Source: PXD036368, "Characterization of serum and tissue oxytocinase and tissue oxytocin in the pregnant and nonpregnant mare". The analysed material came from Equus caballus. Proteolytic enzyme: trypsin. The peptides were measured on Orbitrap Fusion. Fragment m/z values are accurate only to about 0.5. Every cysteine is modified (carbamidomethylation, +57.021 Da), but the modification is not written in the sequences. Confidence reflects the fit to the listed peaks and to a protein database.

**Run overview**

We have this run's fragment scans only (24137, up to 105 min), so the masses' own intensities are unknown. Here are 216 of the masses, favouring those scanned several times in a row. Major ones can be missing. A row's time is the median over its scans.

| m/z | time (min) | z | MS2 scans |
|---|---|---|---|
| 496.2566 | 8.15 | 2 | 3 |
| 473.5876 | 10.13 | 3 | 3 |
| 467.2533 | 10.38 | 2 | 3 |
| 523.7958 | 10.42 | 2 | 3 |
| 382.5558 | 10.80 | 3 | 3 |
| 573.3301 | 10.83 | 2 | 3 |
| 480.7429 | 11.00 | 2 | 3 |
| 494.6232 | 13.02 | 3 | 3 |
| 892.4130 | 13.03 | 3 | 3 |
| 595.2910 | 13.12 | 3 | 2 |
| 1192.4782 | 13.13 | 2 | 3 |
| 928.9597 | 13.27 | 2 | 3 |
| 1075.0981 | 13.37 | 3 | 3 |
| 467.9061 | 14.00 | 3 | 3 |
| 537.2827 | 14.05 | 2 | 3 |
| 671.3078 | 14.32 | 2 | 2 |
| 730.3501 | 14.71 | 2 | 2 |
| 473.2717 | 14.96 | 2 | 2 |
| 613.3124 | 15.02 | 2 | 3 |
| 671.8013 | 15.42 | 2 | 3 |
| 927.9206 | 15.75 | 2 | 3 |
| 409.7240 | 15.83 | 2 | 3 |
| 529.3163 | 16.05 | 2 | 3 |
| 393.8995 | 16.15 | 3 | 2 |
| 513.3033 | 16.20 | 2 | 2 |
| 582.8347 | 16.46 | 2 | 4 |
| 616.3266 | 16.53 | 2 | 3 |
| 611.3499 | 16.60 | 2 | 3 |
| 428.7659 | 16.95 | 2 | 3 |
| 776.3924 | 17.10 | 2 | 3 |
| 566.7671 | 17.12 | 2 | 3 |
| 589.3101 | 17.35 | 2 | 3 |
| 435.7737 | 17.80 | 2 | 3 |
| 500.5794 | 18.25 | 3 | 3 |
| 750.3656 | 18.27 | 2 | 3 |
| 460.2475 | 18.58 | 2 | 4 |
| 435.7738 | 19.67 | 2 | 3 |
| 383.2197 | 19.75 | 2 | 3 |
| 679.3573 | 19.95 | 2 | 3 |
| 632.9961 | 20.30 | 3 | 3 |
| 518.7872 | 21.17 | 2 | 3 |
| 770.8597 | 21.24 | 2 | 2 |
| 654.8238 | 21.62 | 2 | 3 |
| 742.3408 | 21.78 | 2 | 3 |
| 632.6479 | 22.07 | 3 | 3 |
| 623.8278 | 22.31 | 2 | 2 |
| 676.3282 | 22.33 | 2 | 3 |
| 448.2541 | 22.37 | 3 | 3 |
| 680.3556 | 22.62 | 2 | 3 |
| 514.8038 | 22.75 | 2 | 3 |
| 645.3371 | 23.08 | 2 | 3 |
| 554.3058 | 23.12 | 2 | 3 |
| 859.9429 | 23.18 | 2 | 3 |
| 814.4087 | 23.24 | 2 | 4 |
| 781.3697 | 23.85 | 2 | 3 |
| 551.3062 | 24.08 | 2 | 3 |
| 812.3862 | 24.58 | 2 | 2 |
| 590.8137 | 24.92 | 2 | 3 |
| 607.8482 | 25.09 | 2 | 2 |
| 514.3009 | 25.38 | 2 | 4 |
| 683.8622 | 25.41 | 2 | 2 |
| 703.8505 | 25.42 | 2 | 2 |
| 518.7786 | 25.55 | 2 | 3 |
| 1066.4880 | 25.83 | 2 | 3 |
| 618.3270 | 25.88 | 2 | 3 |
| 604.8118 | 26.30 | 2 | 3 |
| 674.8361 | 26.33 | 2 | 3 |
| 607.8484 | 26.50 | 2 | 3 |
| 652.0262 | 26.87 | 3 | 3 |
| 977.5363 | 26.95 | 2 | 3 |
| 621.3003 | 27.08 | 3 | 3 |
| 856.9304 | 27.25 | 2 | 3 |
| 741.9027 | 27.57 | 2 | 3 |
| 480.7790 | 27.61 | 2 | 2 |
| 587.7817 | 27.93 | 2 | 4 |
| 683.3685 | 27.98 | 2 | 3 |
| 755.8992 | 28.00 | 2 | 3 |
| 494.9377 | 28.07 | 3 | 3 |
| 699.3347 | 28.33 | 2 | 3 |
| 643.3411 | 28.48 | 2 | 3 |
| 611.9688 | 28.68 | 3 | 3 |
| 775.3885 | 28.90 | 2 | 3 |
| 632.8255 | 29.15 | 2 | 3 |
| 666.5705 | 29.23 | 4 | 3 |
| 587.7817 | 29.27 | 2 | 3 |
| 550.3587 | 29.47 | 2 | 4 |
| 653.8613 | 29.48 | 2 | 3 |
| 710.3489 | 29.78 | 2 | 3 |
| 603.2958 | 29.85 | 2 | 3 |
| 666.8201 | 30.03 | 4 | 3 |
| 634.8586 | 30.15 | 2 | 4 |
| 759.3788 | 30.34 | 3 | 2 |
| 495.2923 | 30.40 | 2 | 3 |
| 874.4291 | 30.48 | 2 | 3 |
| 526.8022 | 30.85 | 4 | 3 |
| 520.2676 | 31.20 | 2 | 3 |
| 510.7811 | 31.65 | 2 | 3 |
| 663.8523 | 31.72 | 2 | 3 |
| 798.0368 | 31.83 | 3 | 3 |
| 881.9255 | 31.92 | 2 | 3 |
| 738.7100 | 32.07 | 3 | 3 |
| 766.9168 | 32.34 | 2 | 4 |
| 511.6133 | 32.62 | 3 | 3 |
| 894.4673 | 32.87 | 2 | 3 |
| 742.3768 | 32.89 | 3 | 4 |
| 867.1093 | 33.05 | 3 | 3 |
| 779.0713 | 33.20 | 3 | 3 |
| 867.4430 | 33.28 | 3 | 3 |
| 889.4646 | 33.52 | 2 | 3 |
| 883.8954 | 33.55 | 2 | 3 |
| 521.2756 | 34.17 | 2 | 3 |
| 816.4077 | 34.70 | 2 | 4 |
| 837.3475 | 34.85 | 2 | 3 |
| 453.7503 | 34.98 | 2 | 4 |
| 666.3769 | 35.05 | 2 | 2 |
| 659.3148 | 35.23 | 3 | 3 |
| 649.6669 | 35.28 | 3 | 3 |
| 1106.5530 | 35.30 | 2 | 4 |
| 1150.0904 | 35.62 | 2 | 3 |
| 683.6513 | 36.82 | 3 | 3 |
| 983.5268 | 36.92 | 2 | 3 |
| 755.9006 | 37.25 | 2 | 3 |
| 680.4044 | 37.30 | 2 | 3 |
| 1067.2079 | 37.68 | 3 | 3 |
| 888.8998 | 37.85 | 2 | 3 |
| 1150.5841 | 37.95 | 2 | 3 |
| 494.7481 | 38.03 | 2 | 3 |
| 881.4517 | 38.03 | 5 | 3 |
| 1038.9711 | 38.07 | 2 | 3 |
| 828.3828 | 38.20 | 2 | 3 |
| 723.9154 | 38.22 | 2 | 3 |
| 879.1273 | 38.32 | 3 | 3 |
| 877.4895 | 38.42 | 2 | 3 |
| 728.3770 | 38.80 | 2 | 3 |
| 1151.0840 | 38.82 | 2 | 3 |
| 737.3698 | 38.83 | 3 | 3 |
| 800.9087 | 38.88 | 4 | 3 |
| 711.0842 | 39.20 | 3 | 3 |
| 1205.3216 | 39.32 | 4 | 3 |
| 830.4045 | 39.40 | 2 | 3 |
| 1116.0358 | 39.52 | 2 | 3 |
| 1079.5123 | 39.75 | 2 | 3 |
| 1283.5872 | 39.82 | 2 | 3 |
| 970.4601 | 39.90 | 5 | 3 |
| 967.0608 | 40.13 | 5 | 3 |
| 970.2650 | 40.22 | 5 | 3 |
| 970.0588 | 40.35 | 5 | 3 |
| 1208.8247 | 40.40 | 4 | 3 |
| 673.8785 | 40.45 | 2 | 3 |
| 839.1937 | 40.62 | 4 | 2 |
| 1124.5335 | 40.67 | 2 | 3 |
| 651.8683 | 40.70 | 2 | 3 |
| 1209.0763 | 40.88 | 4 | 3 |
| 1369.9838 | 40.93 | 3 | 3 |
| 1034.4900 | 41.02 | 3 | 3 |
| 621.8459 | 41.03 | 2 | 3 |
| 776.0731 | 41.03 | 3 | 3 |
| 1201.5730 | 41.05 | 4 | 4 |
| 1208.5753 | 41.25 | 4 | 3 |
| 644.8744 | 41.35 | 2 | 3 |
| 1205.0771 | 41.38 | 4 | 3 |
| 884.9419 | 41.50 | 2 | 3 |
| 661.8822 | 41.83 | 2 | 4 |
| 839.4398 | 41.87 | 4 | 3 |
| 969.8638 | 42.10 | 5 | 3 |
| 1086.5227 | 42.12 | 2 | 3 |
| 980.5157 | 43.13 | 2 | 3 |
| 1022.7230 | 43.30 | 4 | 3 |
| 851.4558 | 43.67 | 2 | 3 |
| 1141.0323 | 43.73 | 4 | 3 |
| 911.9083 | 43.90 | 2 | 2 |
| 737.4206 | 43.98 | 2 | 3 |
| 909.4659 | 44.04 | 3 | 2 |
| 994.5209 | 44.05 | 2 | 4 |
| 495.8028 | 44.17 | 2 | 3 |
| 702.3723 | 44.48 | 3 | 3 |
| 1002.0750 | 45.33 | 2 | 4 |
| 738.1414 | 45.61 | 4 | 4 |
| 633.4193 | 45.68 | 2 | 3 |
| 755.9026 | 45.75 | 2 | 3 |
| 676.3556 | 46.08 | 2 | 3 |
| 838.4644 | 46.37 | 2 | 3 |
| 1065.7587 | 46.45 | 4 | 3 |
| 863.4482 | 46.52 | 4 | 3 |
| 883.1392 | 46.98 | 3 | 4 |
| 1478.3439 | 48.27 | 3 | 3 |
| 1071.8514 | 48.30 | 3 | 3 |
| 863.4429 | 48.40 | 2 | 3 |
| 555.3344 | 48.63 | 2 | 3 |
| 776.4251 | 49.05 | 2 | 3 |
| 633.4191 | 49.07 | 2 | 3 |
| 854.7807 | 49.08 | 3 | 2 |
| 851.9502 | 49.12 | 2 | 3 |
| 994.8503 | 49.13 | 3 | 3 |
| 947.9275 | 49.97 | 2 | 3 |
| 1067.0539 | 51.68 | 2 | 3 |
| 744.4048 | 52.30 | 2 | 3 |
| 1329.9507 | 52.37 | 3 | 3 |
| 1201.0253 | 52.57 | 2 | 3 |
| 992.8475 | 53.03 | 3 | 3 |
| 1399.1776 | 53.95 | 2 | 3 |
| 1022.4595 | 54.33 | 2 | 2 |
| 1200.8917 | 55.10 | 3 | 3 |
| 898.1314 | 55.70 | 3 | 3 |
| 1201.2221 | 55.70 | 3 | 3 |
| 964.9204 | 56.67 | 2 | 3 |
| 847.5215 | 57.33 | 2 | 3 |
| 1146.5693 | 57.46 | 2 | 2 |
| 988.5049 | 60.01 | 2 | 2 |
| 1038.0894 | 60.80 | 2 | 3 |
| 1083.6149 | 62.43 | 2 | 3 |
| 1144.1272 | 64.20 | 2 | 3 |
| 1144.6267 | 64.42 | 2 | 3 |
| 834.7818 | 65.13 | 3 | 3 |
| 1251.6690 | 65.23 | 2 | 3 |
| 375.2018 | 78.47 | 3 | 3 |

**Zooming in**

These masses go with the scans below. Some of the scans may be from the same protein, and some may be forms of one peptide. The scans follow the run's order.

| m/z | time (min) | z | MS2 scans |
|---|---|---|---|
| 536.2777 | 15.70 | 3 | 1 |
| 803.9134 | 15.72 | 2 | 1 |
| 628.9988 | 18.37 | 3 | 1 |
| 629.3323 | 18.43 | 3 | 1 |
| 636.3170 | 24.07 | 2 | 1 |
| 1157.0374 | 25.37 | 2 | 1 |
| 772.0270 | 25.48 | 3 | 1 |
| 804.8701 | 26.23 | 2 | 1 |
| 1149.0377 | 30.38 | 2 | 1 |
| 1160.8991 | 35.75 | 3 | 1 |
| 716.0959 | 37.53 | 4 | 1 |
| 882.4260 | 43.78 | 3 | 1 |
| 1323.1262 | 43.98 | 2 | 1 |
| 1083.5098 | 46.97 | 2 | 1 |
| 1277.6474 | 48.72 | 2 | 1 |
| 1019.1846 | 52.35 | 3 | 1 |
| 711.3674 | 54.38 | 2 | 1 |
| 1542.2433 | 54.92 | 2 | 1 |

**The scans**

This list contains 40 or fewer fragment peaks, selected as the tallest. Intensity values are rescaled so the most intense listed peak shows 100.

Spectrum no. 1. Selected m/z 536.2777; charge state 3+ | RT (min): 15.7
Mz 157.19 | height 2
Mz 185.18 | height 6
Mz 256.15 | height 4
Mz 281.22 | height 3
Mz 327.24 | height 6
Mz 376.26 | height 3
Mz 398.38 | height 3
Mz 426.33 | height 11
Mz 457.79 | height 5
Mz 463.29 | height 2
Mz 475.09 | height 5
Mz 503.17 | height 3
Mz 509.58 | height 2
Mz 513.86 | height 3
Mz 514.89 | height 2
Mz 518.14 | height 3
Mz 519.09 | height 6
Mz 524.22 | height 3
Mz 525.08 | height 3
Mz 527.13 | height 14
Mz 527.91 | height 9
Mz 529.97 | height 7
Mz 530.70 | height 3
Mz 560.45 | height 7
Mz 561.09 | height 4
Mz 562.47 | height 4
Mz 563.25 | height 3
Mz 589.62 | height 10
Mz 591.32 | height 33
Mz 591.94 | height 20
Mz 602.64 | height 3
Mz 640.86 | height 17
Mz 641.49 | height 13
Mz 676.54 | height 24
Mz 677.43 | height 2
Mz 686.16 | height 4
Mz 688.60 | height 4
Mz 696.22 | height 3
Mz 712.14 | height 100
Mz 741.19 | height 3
Proposed sequence: ALAAVGYDVEKNNSR
Confidence in the match: probable, 90%
Annotated peaks: [(712.14, "y13²⁺"), (591.32, "y10²⁺"), (676.54, "y12²⁺"), (640.86, "y11²⁺"), (426.33, "b5"), (185.18, "b2"), (327.24, "b4"), (256.15, "b3"), (376.26, "y3")]

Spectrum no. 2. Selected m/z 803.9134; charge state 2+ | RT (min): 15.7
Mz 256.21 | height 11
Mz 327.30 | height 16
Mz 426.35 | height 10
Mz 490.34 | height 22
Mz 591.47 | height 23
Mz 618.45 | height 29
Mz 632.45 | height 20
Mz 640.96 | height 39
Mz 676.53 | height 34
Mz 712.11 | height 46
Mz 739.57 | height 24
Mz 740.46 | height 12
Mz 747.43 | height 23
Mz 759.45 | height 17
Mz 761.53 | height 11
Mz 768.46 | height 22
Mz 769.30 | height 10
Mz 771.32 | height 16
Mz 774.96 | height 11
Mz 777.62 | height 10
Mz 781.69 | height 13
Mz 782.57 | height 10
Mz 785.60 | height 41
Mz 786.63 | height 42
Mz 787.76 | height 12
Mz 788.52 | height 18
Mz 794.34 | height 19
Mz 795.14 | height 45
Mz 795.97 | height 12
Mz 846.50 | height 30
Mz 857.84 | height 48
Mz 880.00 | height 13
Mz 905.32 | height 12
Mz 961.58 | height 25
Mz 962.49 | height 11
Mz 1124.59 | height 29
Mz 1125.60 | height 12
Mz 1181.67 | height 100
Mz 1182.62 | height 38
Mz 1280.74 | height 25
The same neutral mass as scan 1, at another charge and at about the same time. Recurring here: scan 1's b3, b4, b5, y10²⁺, y11²⁺, y12²⁺ and y13²⁺.
Proposed sequence: ALAAVGYDVEKNNSR
Confidence in the match: confident, 99%
Annotated peaks: [(1181.67, "y10"), (712.11, "y13²⁺"), (795.14, "precursor-H2O²⁺"), (640.96, "y11²⁺"), (1182.62, "y10 iso1"), (676.53, "y12²⁺"), (846.50, "y7"), (1124.59, "y9"), (618.45, "y5"), (961.58, "y8"), (1280.74, "y11"), (591.47, "y10²⁺"), (747.43, "y6"), (490.34, "y4"), (768.46, "y14²⁺"), (759.45, "y14-H2O²⁺"), (327.30, "b4"), (1125.60, "y9 iso1"), (962.49, "y8 iso1"), (761.53, "b8"), (256.21, "b3"), (426.35, "b5")]

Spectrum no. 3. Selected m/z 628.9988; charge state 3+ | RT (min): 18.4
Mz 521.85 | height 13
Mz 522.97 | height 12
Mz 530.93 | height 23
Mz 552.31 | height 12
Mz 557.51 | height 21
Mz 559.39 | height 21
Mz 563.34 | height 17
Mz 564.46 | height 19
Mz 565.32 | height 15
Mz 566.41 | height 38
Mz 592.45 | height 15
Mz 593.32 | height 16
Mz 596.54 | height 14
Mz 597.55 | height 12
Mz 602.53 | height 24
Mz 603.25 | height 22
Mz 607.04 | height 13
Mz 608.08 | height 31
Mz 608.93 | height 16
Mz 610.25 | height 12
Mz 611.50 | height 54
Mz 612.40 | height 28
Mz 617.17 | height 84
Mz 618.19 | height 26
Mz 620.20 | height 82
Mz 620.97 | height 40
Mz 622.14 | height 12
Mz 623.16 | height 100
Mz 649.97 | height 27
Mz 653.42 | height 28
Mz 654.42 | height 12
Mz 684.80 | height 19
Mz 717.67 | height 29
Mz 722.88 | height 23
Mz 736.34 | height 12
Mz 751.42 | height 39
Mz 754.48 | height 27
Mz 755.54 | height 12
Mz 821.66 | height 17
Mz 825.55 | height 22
Proposed sequence: VNHEPEPASVATPGAALPK
Confidence in the match: probable, 90%
Annotated peaks: [(623.16, "precursor-H2O³⁺"), (617.17, "b12²⁺"), (566.41, "b11²⁺"), (653.42, "y7"), (754.48, "y8"), (530.93, "b10²⁺"), (825.55, "y9"), (821.66, "b17²⁺"), (654.42, "y7 iso1"), (755.54, "y8 iso1")]

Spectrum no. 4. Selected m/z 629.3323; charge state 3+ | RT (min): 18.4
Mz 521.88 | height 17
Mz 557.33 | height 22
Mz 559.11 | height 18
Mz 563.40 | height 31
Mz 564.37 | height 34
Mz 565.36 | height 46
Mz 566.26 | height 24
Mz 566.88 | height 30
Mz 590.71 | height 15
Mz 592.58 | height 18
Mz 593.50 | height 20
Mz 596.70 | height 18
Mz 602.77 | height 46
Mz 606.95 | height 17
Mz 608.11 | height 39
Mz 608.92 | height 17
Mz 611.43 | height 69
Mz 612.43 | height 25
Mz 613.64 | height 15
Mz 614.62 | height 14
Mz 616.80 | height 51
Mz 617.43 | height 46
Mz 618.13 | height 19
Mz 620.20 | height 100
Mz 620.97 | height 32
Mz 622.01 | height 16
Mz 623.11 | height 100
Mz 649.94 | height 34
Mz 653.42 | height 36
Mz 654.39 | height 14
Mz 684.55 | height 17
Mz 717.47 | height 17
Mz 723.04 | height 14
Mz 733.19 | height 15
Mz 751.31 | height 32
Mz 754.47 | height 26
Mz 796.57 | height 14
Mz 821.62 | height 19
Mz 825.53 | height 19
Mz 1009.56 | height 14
Proposed sequence: VNHEPEPASVATPGAALPK via the M+1 peak
Confidence in the match: likely, 80%
Annotated peaks: [(623.11, "precursor-H2O³⁺"), (616.80, "b12²⁺"), (653.42, "y7"), (754.47, "y8"), (821.62, "b17²⁺"), (825.53, "y9"), (521.88, "b10-H2O²⁺"), (654.39, "y7 iso1")]

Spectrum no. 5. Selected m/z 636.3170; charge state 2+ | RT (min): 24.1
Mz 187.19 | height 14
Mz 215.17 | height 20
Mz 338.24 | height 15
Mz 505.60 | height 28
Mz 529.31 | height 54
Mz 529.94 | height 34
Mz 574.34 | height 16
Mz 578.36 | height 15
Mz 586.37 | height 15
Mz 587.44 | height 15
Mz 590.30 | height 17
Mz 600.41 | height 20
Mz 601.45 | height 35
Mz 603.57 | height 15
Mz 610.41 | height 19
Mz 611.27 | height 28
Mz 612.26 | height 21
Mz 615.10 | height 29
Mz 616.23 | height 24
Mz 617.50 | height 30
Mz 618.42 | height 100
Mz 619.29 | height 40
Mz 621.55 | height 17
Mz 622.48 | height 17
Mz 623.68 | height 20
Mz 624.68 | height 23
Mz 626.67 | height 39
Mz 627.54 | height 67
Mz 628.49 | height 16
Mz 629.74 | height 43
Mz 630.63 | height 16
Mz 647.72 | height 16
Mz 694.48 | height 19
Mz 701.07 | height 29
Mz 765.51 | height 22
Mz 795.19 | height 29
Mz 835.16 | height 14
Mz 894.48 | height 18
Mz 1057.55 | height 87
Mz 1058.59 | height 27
Proposed sequence: TIYEADLQYR
Confidence in the match: confident, 99%
Annotated peaks: [(1057.55, "y8"), (627.54, "precursor-H2O²⁺"), (529.31, "y8²⁺"), (1058.59, "y8 iso1"), (765.51, "y6"), (215.17, "b2"), (694.48, "y5"), (894.48, "y7"), (578.36, "b5"), (338.24, "y2"), (187.19, "a2")]

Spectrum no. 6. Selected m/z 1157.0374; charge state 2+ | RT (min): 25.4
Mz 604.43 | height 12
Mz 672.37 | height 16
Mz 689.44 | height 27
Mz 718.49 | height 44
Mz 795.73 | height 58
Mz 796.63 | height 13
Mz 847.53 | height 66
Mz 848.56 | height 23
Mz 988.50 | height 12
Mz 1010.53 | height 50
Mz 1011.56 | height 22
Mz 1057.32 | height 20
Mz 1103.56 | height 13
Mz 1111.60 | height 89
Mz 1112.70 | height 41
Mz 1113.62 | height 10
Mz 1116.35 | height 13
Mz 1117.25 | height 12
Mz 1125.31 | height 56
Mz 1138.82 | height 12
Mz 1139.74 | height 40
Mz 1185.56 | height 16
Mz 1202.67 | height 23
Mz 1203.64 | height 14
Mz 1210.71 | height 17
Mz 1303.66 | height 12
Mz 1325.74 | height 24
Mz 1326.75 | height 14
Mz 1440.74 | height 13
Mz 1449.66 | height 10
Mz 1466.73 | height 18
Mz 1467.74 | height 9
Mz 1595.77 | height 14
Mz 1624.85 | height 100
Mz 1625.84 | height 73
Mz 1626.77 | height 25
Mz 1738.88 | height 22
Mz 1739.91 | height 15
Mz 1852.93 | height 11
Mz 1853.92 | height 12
Proposed sequence: ISM(ox)INNPSDDVTYENTQISR
Confidence in the match: confident, 99%
Annotated peaks: [(1624.85, "y14"), (1111.60, "y9"), (1625.84, "y14 iso1"), (847.53, "y7"), (1010.53, "y8"), (718.49, "y6"), (1112.70, "y9 iso1"), (689.44, "b6"), (1325.74, "y11"), (1202.67, "b11"), (848.56, "y7 iso1"), (1738.88, "y15"), (1011.56, "y8 iso1"), (1057.32, "y18²⁺"), (1466.73, "b13"), (1210.71, "y10"), (672.37, "b6-NH3"), (1185.56, "b11-NH3"), (1739.91, "y15 iso1"), (1595.77, "b14"), (1203.64, "b11 iso1"), (1326.75, "y11 iso1"), (1440.74, "y12"), (1103.56, "b10"), (1303.66, "b12"), (988.50, "b9"), (1853.92, "y16 iso1"), (604.43, "y5"), (1852.93, "y16"), (1449.66, "b13-NH3"), (1467.74, "b13 iso1")]

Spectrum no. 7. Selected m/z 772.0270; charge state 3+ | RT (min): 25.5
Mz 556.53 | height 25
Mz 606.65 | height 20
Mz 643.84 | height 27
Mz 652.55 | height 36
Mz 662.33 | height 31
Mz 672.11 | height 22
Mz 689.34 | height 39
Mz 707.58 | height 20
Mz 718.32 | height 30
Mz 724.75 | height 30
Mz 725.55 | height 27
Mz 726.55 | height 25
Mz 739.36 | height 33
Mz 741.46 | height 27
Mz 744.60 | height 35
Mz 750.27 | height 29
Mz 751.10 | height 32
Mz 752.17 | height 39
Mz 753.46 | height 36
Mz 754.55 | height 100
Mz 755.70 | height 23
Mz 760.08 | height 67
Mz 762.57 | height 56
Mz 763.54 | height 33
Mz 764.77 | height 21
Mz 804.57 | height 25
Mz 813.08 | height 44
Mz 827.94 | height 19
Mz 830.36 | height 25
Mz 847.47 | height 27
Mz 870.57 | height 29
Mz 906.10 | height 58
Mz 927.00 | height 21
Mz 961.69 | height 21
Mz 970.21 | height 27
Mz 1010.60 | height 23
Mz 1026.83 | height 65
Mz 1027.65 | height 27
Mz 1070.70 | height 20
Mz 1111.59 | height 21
Proposed sequence: ISM(ox)INNPSDDVTYENTQISR via the M+1 peak
Confidence in the match: probable, 90%
Annotated peaks: [(1026.83, "b18²⁺"), (906.10, "b16²⁺"), (813.08, "y14²⁺"), (689.34, "b6"), (652.55, "b12²⁺"), (718.32, "y6"), (970.21, "b17²⁺"), (847.47, "y7"), (556.53, "y9²⁺"), (830.36, "y7-NH3"), (1010.60, "y8"), (1111.59, "y9"), (927.00, "y16²⁺")]

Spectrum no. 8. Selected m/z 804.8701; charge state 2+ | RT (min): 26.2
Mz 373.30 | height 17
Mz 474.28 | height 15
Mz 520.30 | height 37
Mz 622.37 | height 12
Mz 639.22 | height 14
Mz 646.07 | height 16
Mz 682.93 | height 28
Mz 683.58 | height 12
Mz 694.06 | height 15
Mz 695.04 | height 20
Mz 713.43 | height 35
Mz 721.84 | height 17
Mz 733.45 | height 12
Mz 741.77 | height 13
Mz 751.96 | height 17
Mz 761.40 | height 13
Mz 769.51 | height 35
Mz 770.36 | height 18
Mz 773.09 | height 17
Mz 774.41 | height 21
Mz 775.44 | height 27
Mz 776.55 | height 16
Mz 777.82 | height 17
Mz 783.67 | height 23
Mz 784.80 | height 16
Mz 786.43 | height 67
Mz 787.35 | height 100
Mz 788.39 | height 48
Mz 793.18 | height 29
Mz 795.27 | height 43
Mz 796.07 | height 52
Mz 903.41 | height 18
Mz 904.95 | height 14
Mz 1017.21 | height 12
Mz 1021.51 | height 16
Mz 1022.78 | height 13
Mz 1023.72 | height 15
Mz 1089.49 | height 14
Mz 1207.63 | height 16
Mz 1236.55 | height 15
Proposed sequence: ACGLGEGDTEVFPTR
Confidence in the match: probable, 90%
Annotated peaks: [(796.07, "precursor-H2O²⁺"), (520.30, "y4"), (769.51, "y14²⁺"), (373.30, "y3"), (1207.63, "y11"), (1021.51, "y9"), (1236.55, "b12"), (1089.49, "b11")]

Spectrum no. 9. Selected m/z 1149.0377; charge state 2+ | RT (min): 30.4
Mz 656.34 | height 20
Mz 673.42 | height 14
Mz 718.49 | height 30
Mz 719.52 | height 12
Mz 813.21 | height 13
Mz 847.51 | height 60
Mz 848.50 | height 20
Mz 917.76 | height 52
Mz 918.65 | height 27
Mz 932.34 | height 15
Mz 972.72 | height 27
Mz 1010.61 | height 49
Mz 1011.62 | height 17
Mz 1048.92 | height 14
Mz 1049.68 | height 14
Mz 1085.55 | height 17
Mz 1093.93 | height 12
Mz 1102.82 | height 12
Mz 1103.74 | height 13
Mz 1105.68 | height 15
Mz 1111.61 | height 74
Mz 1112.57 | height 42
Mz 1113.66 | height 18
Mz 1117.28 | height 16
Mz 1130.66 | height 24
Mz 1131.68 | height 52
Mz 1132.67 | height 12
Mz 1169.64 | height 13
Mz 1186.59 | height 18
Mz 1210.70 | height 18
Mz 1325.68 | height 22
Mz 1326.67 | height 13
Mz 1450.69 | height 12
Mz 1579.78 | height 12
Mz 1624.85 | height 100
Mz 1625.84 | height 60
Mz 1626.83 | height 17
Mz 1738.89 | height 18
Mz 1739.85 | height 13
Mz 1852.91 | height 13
Compared with scan 6, this peptide measures about 16.00 Da lighter. Shared peaks include that scan's y7, y8, y9, y10, y11, y14, y15 and y16. Shifted by that mass: scan 6's b6 to 673.42, b9 to 972.72, b11 to 1186.59, b13 to 1450.69, b14 to 1579.78.
Proposed sequence: ISMINNPSDDVTYENTQISR
Confidence in the match: confident, 99%
Annotated peaks: [(1624.85, "y14"), (1111.61, "y9"), (1625.84, "y14 iso1"), (847.51, "y7"), (1010.61, "y8"), (1112.57, "y9 iso1"), (718.49, "y6"), (972.72, "b9"), (1325.68, "y11"), (848.50, "y7 iso1"), (656.34, "b6-NH3"), (1210.70, "y10"), (1738.89, "y15"), (1186.59, "b11"), (1011.62, "y8 iso1"), (673.42, "b6"), (1169.64, "b11-NH3"), (1739.85, "y15 iso1"), (1852.91, "y16"), (813.21, "y14²⁺"), (1326.67, "y11 iso1"), (1579.78, "b14"), (1450.69, "b13"), (719.52, "y6 iso1")]

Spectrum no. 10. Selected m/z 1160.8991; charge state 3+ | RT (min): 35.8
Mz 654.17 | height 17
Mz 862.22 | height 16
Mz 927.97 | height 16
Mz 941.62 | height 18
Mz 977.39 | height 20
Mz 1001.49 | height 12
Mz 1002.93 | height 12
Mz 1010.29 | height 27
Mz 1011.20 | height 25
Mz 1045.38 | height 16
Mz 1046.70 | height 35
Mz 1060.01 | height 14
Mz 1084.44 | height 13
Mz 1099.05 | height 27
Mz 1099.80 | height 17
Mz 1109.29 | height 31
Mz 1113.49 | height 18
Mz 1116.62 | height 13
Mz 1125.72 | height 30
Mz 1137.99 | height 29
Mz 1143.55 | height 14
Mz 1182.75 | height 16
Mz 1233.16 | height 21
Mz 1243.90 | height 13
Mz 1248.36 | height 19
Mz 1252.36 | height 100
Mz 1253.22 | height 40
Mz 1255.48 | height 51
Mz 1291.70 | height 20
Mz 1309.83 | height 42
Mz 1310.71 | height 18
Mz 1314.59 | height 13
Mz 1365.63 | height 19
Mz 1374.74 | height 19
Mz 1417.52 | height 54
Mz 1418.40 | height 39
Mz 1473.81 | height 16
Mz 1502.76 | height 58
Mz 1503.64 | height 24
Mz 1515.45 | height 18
Proposed sequence: GQYQGLSQDPNSLSNLDQDLPNNM(ox)IHQVPIK via the M+1 peak
Confidence in the match: possible, 45%
Other contenders: GQYQGLSQDPN(deam)SLSNLDQDLPNNM(ox)IHQVPIK - unlikely, 5%
Annotated peaks, assuming the first: [(1252.36, "y22²⁺"), (1417.52, "y25²⁺"), (1309.83, "y23²⁺"), (1046.70, "y18²⁺"), (1099.05, "y29³⁺"), (977.39, "b9"), (654.17, "y11²⁺"), (862.22, "b8"), (1473.81, "y26²⁺"), (1314.59, "b24-H2O²⁺"), (1002.93, "y17²⁺")]

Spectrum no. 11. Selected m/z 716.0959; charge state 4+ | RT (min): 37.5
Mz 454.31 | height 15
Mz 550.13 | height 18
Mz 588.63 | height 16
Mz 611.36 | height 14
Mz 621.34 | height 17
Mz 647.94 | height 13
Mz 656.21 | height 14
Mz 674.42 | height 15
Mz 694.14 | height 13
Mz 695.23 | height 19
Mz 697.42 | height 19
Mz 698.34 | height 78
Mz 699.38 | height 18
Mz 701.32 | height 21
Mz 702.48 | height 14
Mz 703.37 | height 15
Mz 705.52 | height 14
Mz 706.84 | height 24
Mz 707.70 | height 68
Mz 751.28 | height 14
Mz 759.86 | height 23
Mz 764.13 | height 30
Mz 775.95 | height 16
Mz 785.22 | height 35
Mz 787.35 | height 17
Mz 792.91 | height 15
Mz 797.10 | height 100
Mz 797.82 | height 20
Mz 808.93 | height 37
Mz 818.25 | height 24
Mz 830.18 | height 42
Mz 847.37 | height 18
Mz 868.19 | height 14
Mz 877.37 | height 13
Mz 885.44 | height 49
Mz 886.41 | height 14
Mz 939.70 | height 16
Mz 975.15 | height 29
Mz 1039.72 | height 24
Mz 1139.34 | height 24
Proposed sequence: AHNYVAQEADDYHAFQTLIHIYNK
Confidence in the match: confident, 99%
Annotated peaks: [(885.44, "y22³⁺ or a8"), (975.15, "y16²⁺"), (1139.34, "y19²⁺"), (1039.72, "y17²⁺"), (759.86, "y19³⁺"), (847.37, "y21³⁺"), (550.13, "y13³⁺ or b10²⁺"), (787.35, "y6"), (939.70, "y15²⁺"), (588.63, "y14³⁺"), (775.95, "b20³⁺"), (674.42, "y5"), (656.21, "b6 or y5-H2O")]

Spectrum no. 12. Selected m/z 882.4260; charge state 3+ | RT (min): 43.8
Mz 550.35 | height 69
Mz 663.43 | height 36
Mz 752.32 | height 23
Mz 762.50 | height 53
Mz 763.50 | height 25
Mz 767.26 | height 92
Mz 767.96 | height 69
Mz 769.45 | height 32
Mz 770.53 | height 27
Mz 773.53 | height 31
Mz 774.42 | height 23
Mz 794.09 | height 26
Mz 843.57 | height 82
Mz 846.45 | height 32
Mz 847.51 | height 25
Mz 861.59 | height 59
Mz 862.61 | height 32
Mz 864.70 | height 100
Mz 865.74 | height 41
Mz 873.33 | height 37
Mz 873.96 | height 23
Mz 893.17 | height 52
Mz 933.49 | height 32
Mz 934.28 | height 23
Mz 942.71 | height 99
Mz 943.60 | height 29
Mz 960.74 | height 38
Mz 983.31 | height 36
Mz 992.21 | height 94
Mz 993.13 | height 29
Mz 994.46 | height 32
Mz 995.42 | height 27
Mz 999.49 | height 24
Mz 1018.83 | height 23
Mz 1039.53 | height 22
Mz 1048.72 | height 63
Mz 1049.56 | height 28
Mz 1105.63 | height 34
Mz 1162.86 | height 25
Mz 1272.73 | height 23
Proposed sequence: VYSHDGTDSPPDADEVVVVLNNFR
Confidence in the match: probable, 90%
Annotated peaks: [(942.71, "b18²⁺"), (992.21, "b19²⁺"), (843.57, "b16²⁺ or y7-H2O"), (550.35, "y4"), (1048.72, "b20²⁺"), (861.59, "y7"), (762.50, "y6"), (893.17, "b17²⁺"), (960.74, "y8"), (663.43, "y5"), (1105.63, "b21²⁺"), (862.61, "y7 iso1"), (994.46, "y18²⁺"), (794.09, "y14²⁺ or b15²⁺"), (1162.86, "b22²⁺"), (763.50, "y6 iso1"), (1039.53, "b20-H2O²⁺")]

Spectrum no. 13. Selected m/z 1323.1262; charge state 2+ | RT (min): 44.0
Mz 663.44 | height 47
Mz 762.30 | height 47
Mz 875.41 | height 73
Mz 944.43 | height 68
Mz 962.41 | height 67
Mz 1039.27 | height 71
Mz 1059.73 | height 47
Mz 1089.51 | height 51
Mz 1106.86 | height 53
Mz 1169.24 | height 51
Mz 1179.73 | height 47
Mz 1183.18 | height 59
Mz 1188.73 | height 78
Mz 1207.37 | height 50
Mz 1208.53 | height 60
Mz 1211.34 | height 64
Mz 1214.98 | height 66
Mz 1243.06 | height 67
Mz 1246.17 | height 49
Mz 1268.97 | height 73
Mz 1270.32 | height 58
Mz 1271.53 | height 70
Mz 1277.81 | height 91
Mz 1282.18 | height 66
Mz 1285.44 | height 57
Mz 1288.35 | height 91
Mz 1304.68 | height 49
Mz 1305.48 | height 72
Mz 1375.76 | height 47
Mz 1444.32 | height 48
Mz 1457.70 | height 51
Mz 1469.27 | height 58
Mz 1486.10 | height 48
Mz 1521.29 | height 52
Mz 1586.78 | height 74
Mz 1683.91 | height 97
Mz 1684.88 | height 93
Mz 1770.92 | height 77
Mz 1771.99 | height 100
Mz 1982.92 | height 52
Proposed sequence: VYSHDGTDSPPDADEVVVVLNNFR
Confidence in the match: probable, 90%
Annotated peaks: [(1771.99, "y16 iso1"), (1683.91, "y15"), (1684.88, "y15 iso1"), (1188.73, "y10"), (1770.92, "y16"), (1586.78, "y14"), (875.41, "b8"), (1271.53, "b12"), (944.43, "b9-H2O"), (962.41, "b9"), (1982.92, "b19"), (1457.70, "b14"), (1059.73, "y9"), (663.44, "y5")]

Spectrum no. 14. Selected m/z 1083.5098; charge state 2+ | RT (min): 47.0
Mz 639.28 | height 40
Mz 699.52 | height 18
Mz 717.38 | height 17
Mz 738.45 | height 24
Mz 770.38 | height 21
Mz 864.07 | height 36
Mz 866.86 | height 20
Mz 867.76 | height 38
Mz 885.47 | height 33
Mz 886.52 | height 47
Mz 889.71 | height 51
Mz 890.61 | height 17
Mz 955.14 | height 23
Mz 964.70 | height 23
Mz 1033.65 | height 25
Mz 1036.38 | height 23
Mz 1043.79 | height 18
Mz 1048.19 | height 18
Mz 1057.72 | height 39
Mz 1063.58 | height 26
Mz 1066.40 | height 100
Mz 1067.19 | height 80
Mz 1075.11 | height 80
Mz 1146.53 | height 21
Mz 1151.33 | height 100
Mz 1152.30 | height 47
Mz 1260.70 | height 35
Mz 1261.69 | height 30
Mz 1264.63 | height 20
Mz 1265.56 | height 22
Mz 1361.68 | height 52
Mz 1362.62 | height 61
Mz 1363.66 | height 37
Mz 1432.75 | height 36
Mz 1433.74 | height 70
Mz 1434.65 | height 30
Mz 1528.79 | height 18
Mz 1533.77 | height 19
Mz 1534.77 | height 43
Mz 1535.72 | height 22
Proposed sequence: QYLDLTATNNFFVDDYAR
Confidence in the match: probable, 90%
Annotated peaks: [(1361.68, "y11"), (639.28, "y5"), (1432.75, "y12"), (1260.70, "y10"), (885.47, "y7"), (1261.69, "y10 iso1"), (738.45, "y6"), (1146.53, "y9"), (1264.63, "b11-NH3"), (1533.77, "y13"), (717.38, "b6-NH3")]

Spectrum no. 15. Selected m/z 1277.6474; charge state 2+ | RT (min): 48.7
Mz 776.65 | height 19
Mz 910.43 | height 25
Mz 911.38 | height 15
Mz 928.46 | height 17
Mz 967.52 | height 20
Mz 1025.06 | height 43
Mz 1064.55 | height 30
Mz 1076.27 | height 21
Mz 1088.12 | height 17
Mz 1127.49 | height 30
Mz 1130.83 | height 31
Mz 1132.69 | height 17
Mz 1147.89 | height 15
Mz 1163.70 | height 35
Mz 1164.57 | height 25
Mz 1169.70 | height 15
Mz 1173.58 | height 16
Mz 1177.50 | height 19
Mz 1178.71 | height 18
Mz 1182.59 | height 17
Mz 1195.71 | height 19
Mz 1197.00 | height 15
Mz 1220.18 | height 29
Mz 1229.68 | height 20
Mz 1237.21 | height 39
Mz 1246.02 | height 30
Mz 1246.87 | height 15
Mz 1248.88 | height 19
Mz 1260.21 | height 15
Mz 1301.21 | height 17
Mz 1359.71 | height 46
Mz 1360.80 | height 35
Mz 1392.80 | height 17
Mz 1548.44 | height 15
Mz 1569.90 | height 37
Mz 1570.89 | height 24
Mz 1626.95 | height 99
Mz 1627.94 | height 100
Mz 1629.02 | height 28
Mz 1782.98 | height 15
Proposed sequence: SYYEQTGVGPLPVVLFNGM(ox)PLEK
Confidence in the match: probable, 90%
Annotated peaks: [(1627.94, "y15 iso1"), (1626.95, "y15"), (1359.71, "y12"), (1569.90, "y14"), (1360.80, "y12 iso1"), (1163.70, "y10"), (1064.55, "y9 or b10-H2O"), (1164.57, "y10 iso1"), (910.43, "b8-H2O"), (1570.89, "y14 iso1"), (967.52, "b9-H2O"), (1195.71, "b11"), (1177.50, "b11-H2O"), (776.65, "y14-H2O²⁺"), (928.46, "b8"), (1782.98, "y17")]

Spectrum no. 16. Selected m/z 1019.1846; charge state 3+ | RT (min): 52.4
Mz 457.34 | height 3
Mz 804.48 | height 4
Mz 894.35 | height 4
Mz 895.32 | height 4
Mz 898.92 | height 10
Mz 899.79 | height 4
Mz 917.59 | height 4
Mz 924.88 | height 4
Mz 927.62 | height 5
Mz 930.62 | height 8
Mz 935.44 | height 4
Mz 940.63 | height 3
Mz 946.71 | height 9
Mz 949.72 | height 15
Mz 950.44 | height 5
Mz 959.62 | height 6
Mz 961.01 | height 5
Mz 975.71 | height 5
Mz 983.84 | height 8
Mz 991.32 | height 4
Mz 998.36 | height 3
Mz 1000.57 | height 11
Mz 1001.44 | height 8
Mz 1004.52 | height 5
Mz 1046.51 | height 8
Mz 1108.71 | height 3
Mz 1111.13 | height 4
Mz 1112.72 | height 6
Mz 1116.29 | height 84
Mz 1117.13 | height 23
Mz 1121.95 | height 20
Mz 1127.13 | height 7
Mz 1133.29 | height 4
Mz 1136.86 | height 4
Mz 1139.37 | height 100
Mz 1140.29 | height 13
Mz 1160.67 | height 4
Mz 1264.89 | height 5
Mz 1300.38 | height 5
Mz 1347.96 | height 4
Proposed sequence: NEPLASYLGYTVNSATVSGDVLYIAGQPR
Confidence in the match: possible, 60%
Annotated peaks: [(1264.89, "b24²⁺"), (1300.38, "b25²⁺"), (804.48, "y7"), (917.59, "y8"), (457.34, "y4"), (1108.71, "b10")]

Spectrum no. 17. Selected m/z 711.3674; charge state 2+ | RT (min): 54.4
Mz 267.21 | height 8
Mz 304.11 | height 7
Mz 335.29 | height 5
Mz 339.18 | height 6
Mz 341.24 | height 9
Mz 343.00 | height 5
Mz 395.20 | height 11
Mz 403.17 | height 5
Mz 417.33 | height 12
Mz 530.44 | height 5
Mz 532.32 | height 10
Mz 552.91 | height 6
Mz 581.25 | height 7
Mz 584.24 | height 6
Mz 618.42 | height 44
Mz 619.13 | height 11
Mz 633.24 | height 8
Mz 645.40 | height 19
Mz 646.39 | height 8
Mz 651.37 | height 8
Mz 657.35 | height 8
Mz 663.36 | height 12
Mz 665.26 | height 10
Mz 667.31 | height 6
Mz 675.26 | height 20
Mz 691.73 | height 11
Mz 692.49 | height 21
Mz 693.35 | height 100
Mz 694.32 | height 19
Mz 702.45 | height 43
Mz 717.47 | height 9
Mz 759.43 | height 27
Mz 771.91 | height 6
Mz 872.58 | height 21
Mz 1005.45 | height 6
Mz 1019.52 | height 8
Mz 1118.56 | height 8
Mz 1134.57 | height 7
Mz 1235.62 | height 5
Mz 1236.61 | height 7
Proposed sequence: SVTDFLNDLLER
Confidence in the match: confident, 99%
Annotated peaks: [(618.42, "y10²⁺"), (702.45, "precursor-H2O²⁺"), (759.43, "y6"), (872.58, "y7"), (645.40, "y5"), (663.36, "b6"), (417.33, "y3"), (532.32, "b5-H2O"), (1118.56, "b10"), (646.39, "y5 iso1"), (1019.52, "y8"), (1134.57, "y9"), (304.11, "y2"), (1005.45, "b9"), (1235.62, "y10"), (530.44, "y4"), (403.17, "b4")]

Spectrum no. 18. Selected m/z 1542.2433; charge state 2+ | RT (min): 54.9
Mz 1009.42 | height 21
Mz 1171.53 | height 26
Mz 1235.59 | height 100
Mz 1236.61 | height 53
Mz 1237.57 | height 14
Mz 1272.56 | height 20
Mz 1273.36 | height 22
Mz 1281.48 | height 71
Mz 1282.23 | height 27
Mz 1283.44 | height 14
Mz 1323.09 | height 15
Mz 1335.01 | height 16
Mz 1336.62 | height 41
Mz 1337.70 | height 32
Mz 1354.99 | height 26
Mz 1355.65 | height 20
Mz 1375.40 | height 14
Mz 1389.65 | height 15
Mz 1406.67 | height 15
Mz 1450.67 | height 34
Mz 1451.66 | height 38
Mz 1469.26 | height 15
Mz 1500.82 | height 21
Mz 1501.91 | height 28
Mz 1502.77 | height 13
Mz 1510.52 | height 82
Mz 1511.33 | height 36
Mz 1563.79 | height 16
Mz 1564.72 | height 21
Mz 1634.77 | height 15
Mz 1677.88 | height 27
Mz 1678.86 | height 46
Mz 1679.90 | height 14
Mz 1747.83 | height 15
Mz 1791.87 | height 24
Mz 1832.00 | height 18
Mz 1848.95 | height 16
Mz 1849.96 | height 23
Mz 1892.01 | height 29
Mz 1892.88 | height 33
Proposed sequence: FLDM(ox)PQSPLFTLNLNTPESWM(ox)VESVR
Confidence in the match: probable, 90%
Annotated peaks: [(1235.59, "y10"), (1281.48, "y22²⁺"), (1236.61, "y10 iso1"), (1336.62, "y11"), (1451.66, "y12 iso1"), (1450.67, "y12"), (1892.88, "y16 iso1"), (1337.70, "y11 iso1"), (1892.01, "y16"), (1677.88, "y14"), (1849.96, "b16 iso1"), (1009.42, "y8"), (1832.00, "b16-NH3"), (1848.95, "b16"), (1563.79, "y13"), (1389.65, "b12-NH3"), (1747.83, "b15"), (1406.67, "b12")]

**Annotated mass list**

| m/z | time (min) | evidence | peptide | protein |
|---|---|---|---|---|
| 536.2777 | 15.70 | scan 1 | ALAAVGYDVEKNNSR | H1-2 |
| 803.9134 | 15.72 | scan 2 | ALAAVGYDVEKNNSR | H1-2 |
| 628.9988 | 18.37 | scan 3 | VNHEPEPASVATPGAALPK | BIN1 |
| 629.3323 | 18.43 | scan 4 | VNHEPEPASVATPGAALPK via the M+1 peak (uncertain) | BIN1, if the peptide is right |
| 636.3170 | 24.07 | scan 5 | TIYEADLQYR | ITGA1 |
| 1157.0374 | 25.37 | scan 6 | ISM(ox)INNPSDDVTYENTQISR | UGGT1 |
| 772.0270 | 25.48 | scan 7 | ISM(ox)INNPSDDVTYENTQISR via the M+1 peak | UGGT1 |
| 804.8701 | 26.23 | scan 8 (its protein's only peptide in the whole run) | ACGLGEGDTEVFPTR | GBA2 (rests on one peptide) |
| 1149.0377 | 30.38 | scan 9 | ISMINNPSDDVTYENTQISR | UGGT1 |
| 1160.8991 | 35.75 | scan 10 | GQYQGLSQDPNSLSNLDQDLPNNM(ox)IHQVPIK via the M+1 peak (only a guess) | UGGT1, if the peptide is right |
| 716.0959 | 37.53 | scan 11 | AHNYVAQEADDYHAFQTLIHIYNK | UGGT1 |
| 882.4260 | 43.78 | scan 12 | VYSHDGTDSPPDADEVVVVLNNFR | UGGT1 |
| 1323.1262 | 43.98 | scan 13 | VYSHDGTDSPPDADEVVVVLNNFR | UGGT1 |
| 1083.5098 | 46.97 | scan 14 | QYLDLTATNNFFVDDYAR | UGGT1 |
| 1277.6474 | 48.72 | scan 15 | SYYEQTGVGPLPVVLFNGM(ox)PLEK | UGGT1 |
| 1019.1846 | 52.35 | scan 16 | NEPLASYLGYTVNSATVSGDVLYIAGQPR (uncertain) | ITGA1, if the peptide is right |
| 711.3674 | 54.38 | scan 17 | SVTDFLNDLLER | ITGA1 |
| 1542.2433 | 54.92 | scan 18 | FLDM(ox)PQSPLFTLNLNTPESWM(ox)VESVR | UGGT1 |

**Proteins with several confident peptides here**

- Scans 5 and 17: 2 peptides of Integrin alpha-1 (ITGA1, F6SHD8). These scans cover residues 217-228 and 742-751 of its 1208 residues. Scan 16 may belong here too.
- Scans 6, 7, 9, 11, 12, 13, 14, 15 and 18: 6 peptides of UDP-glucose ceramide glucosyltransferase-like 1 (UGGT1, A0A3Q2GVI2). These scans cover residues 599-622, 666-688, 750-767, 830-849, 1098-1123 and 1215-1238 of its 1594 residues. Scan 10 may belong here too.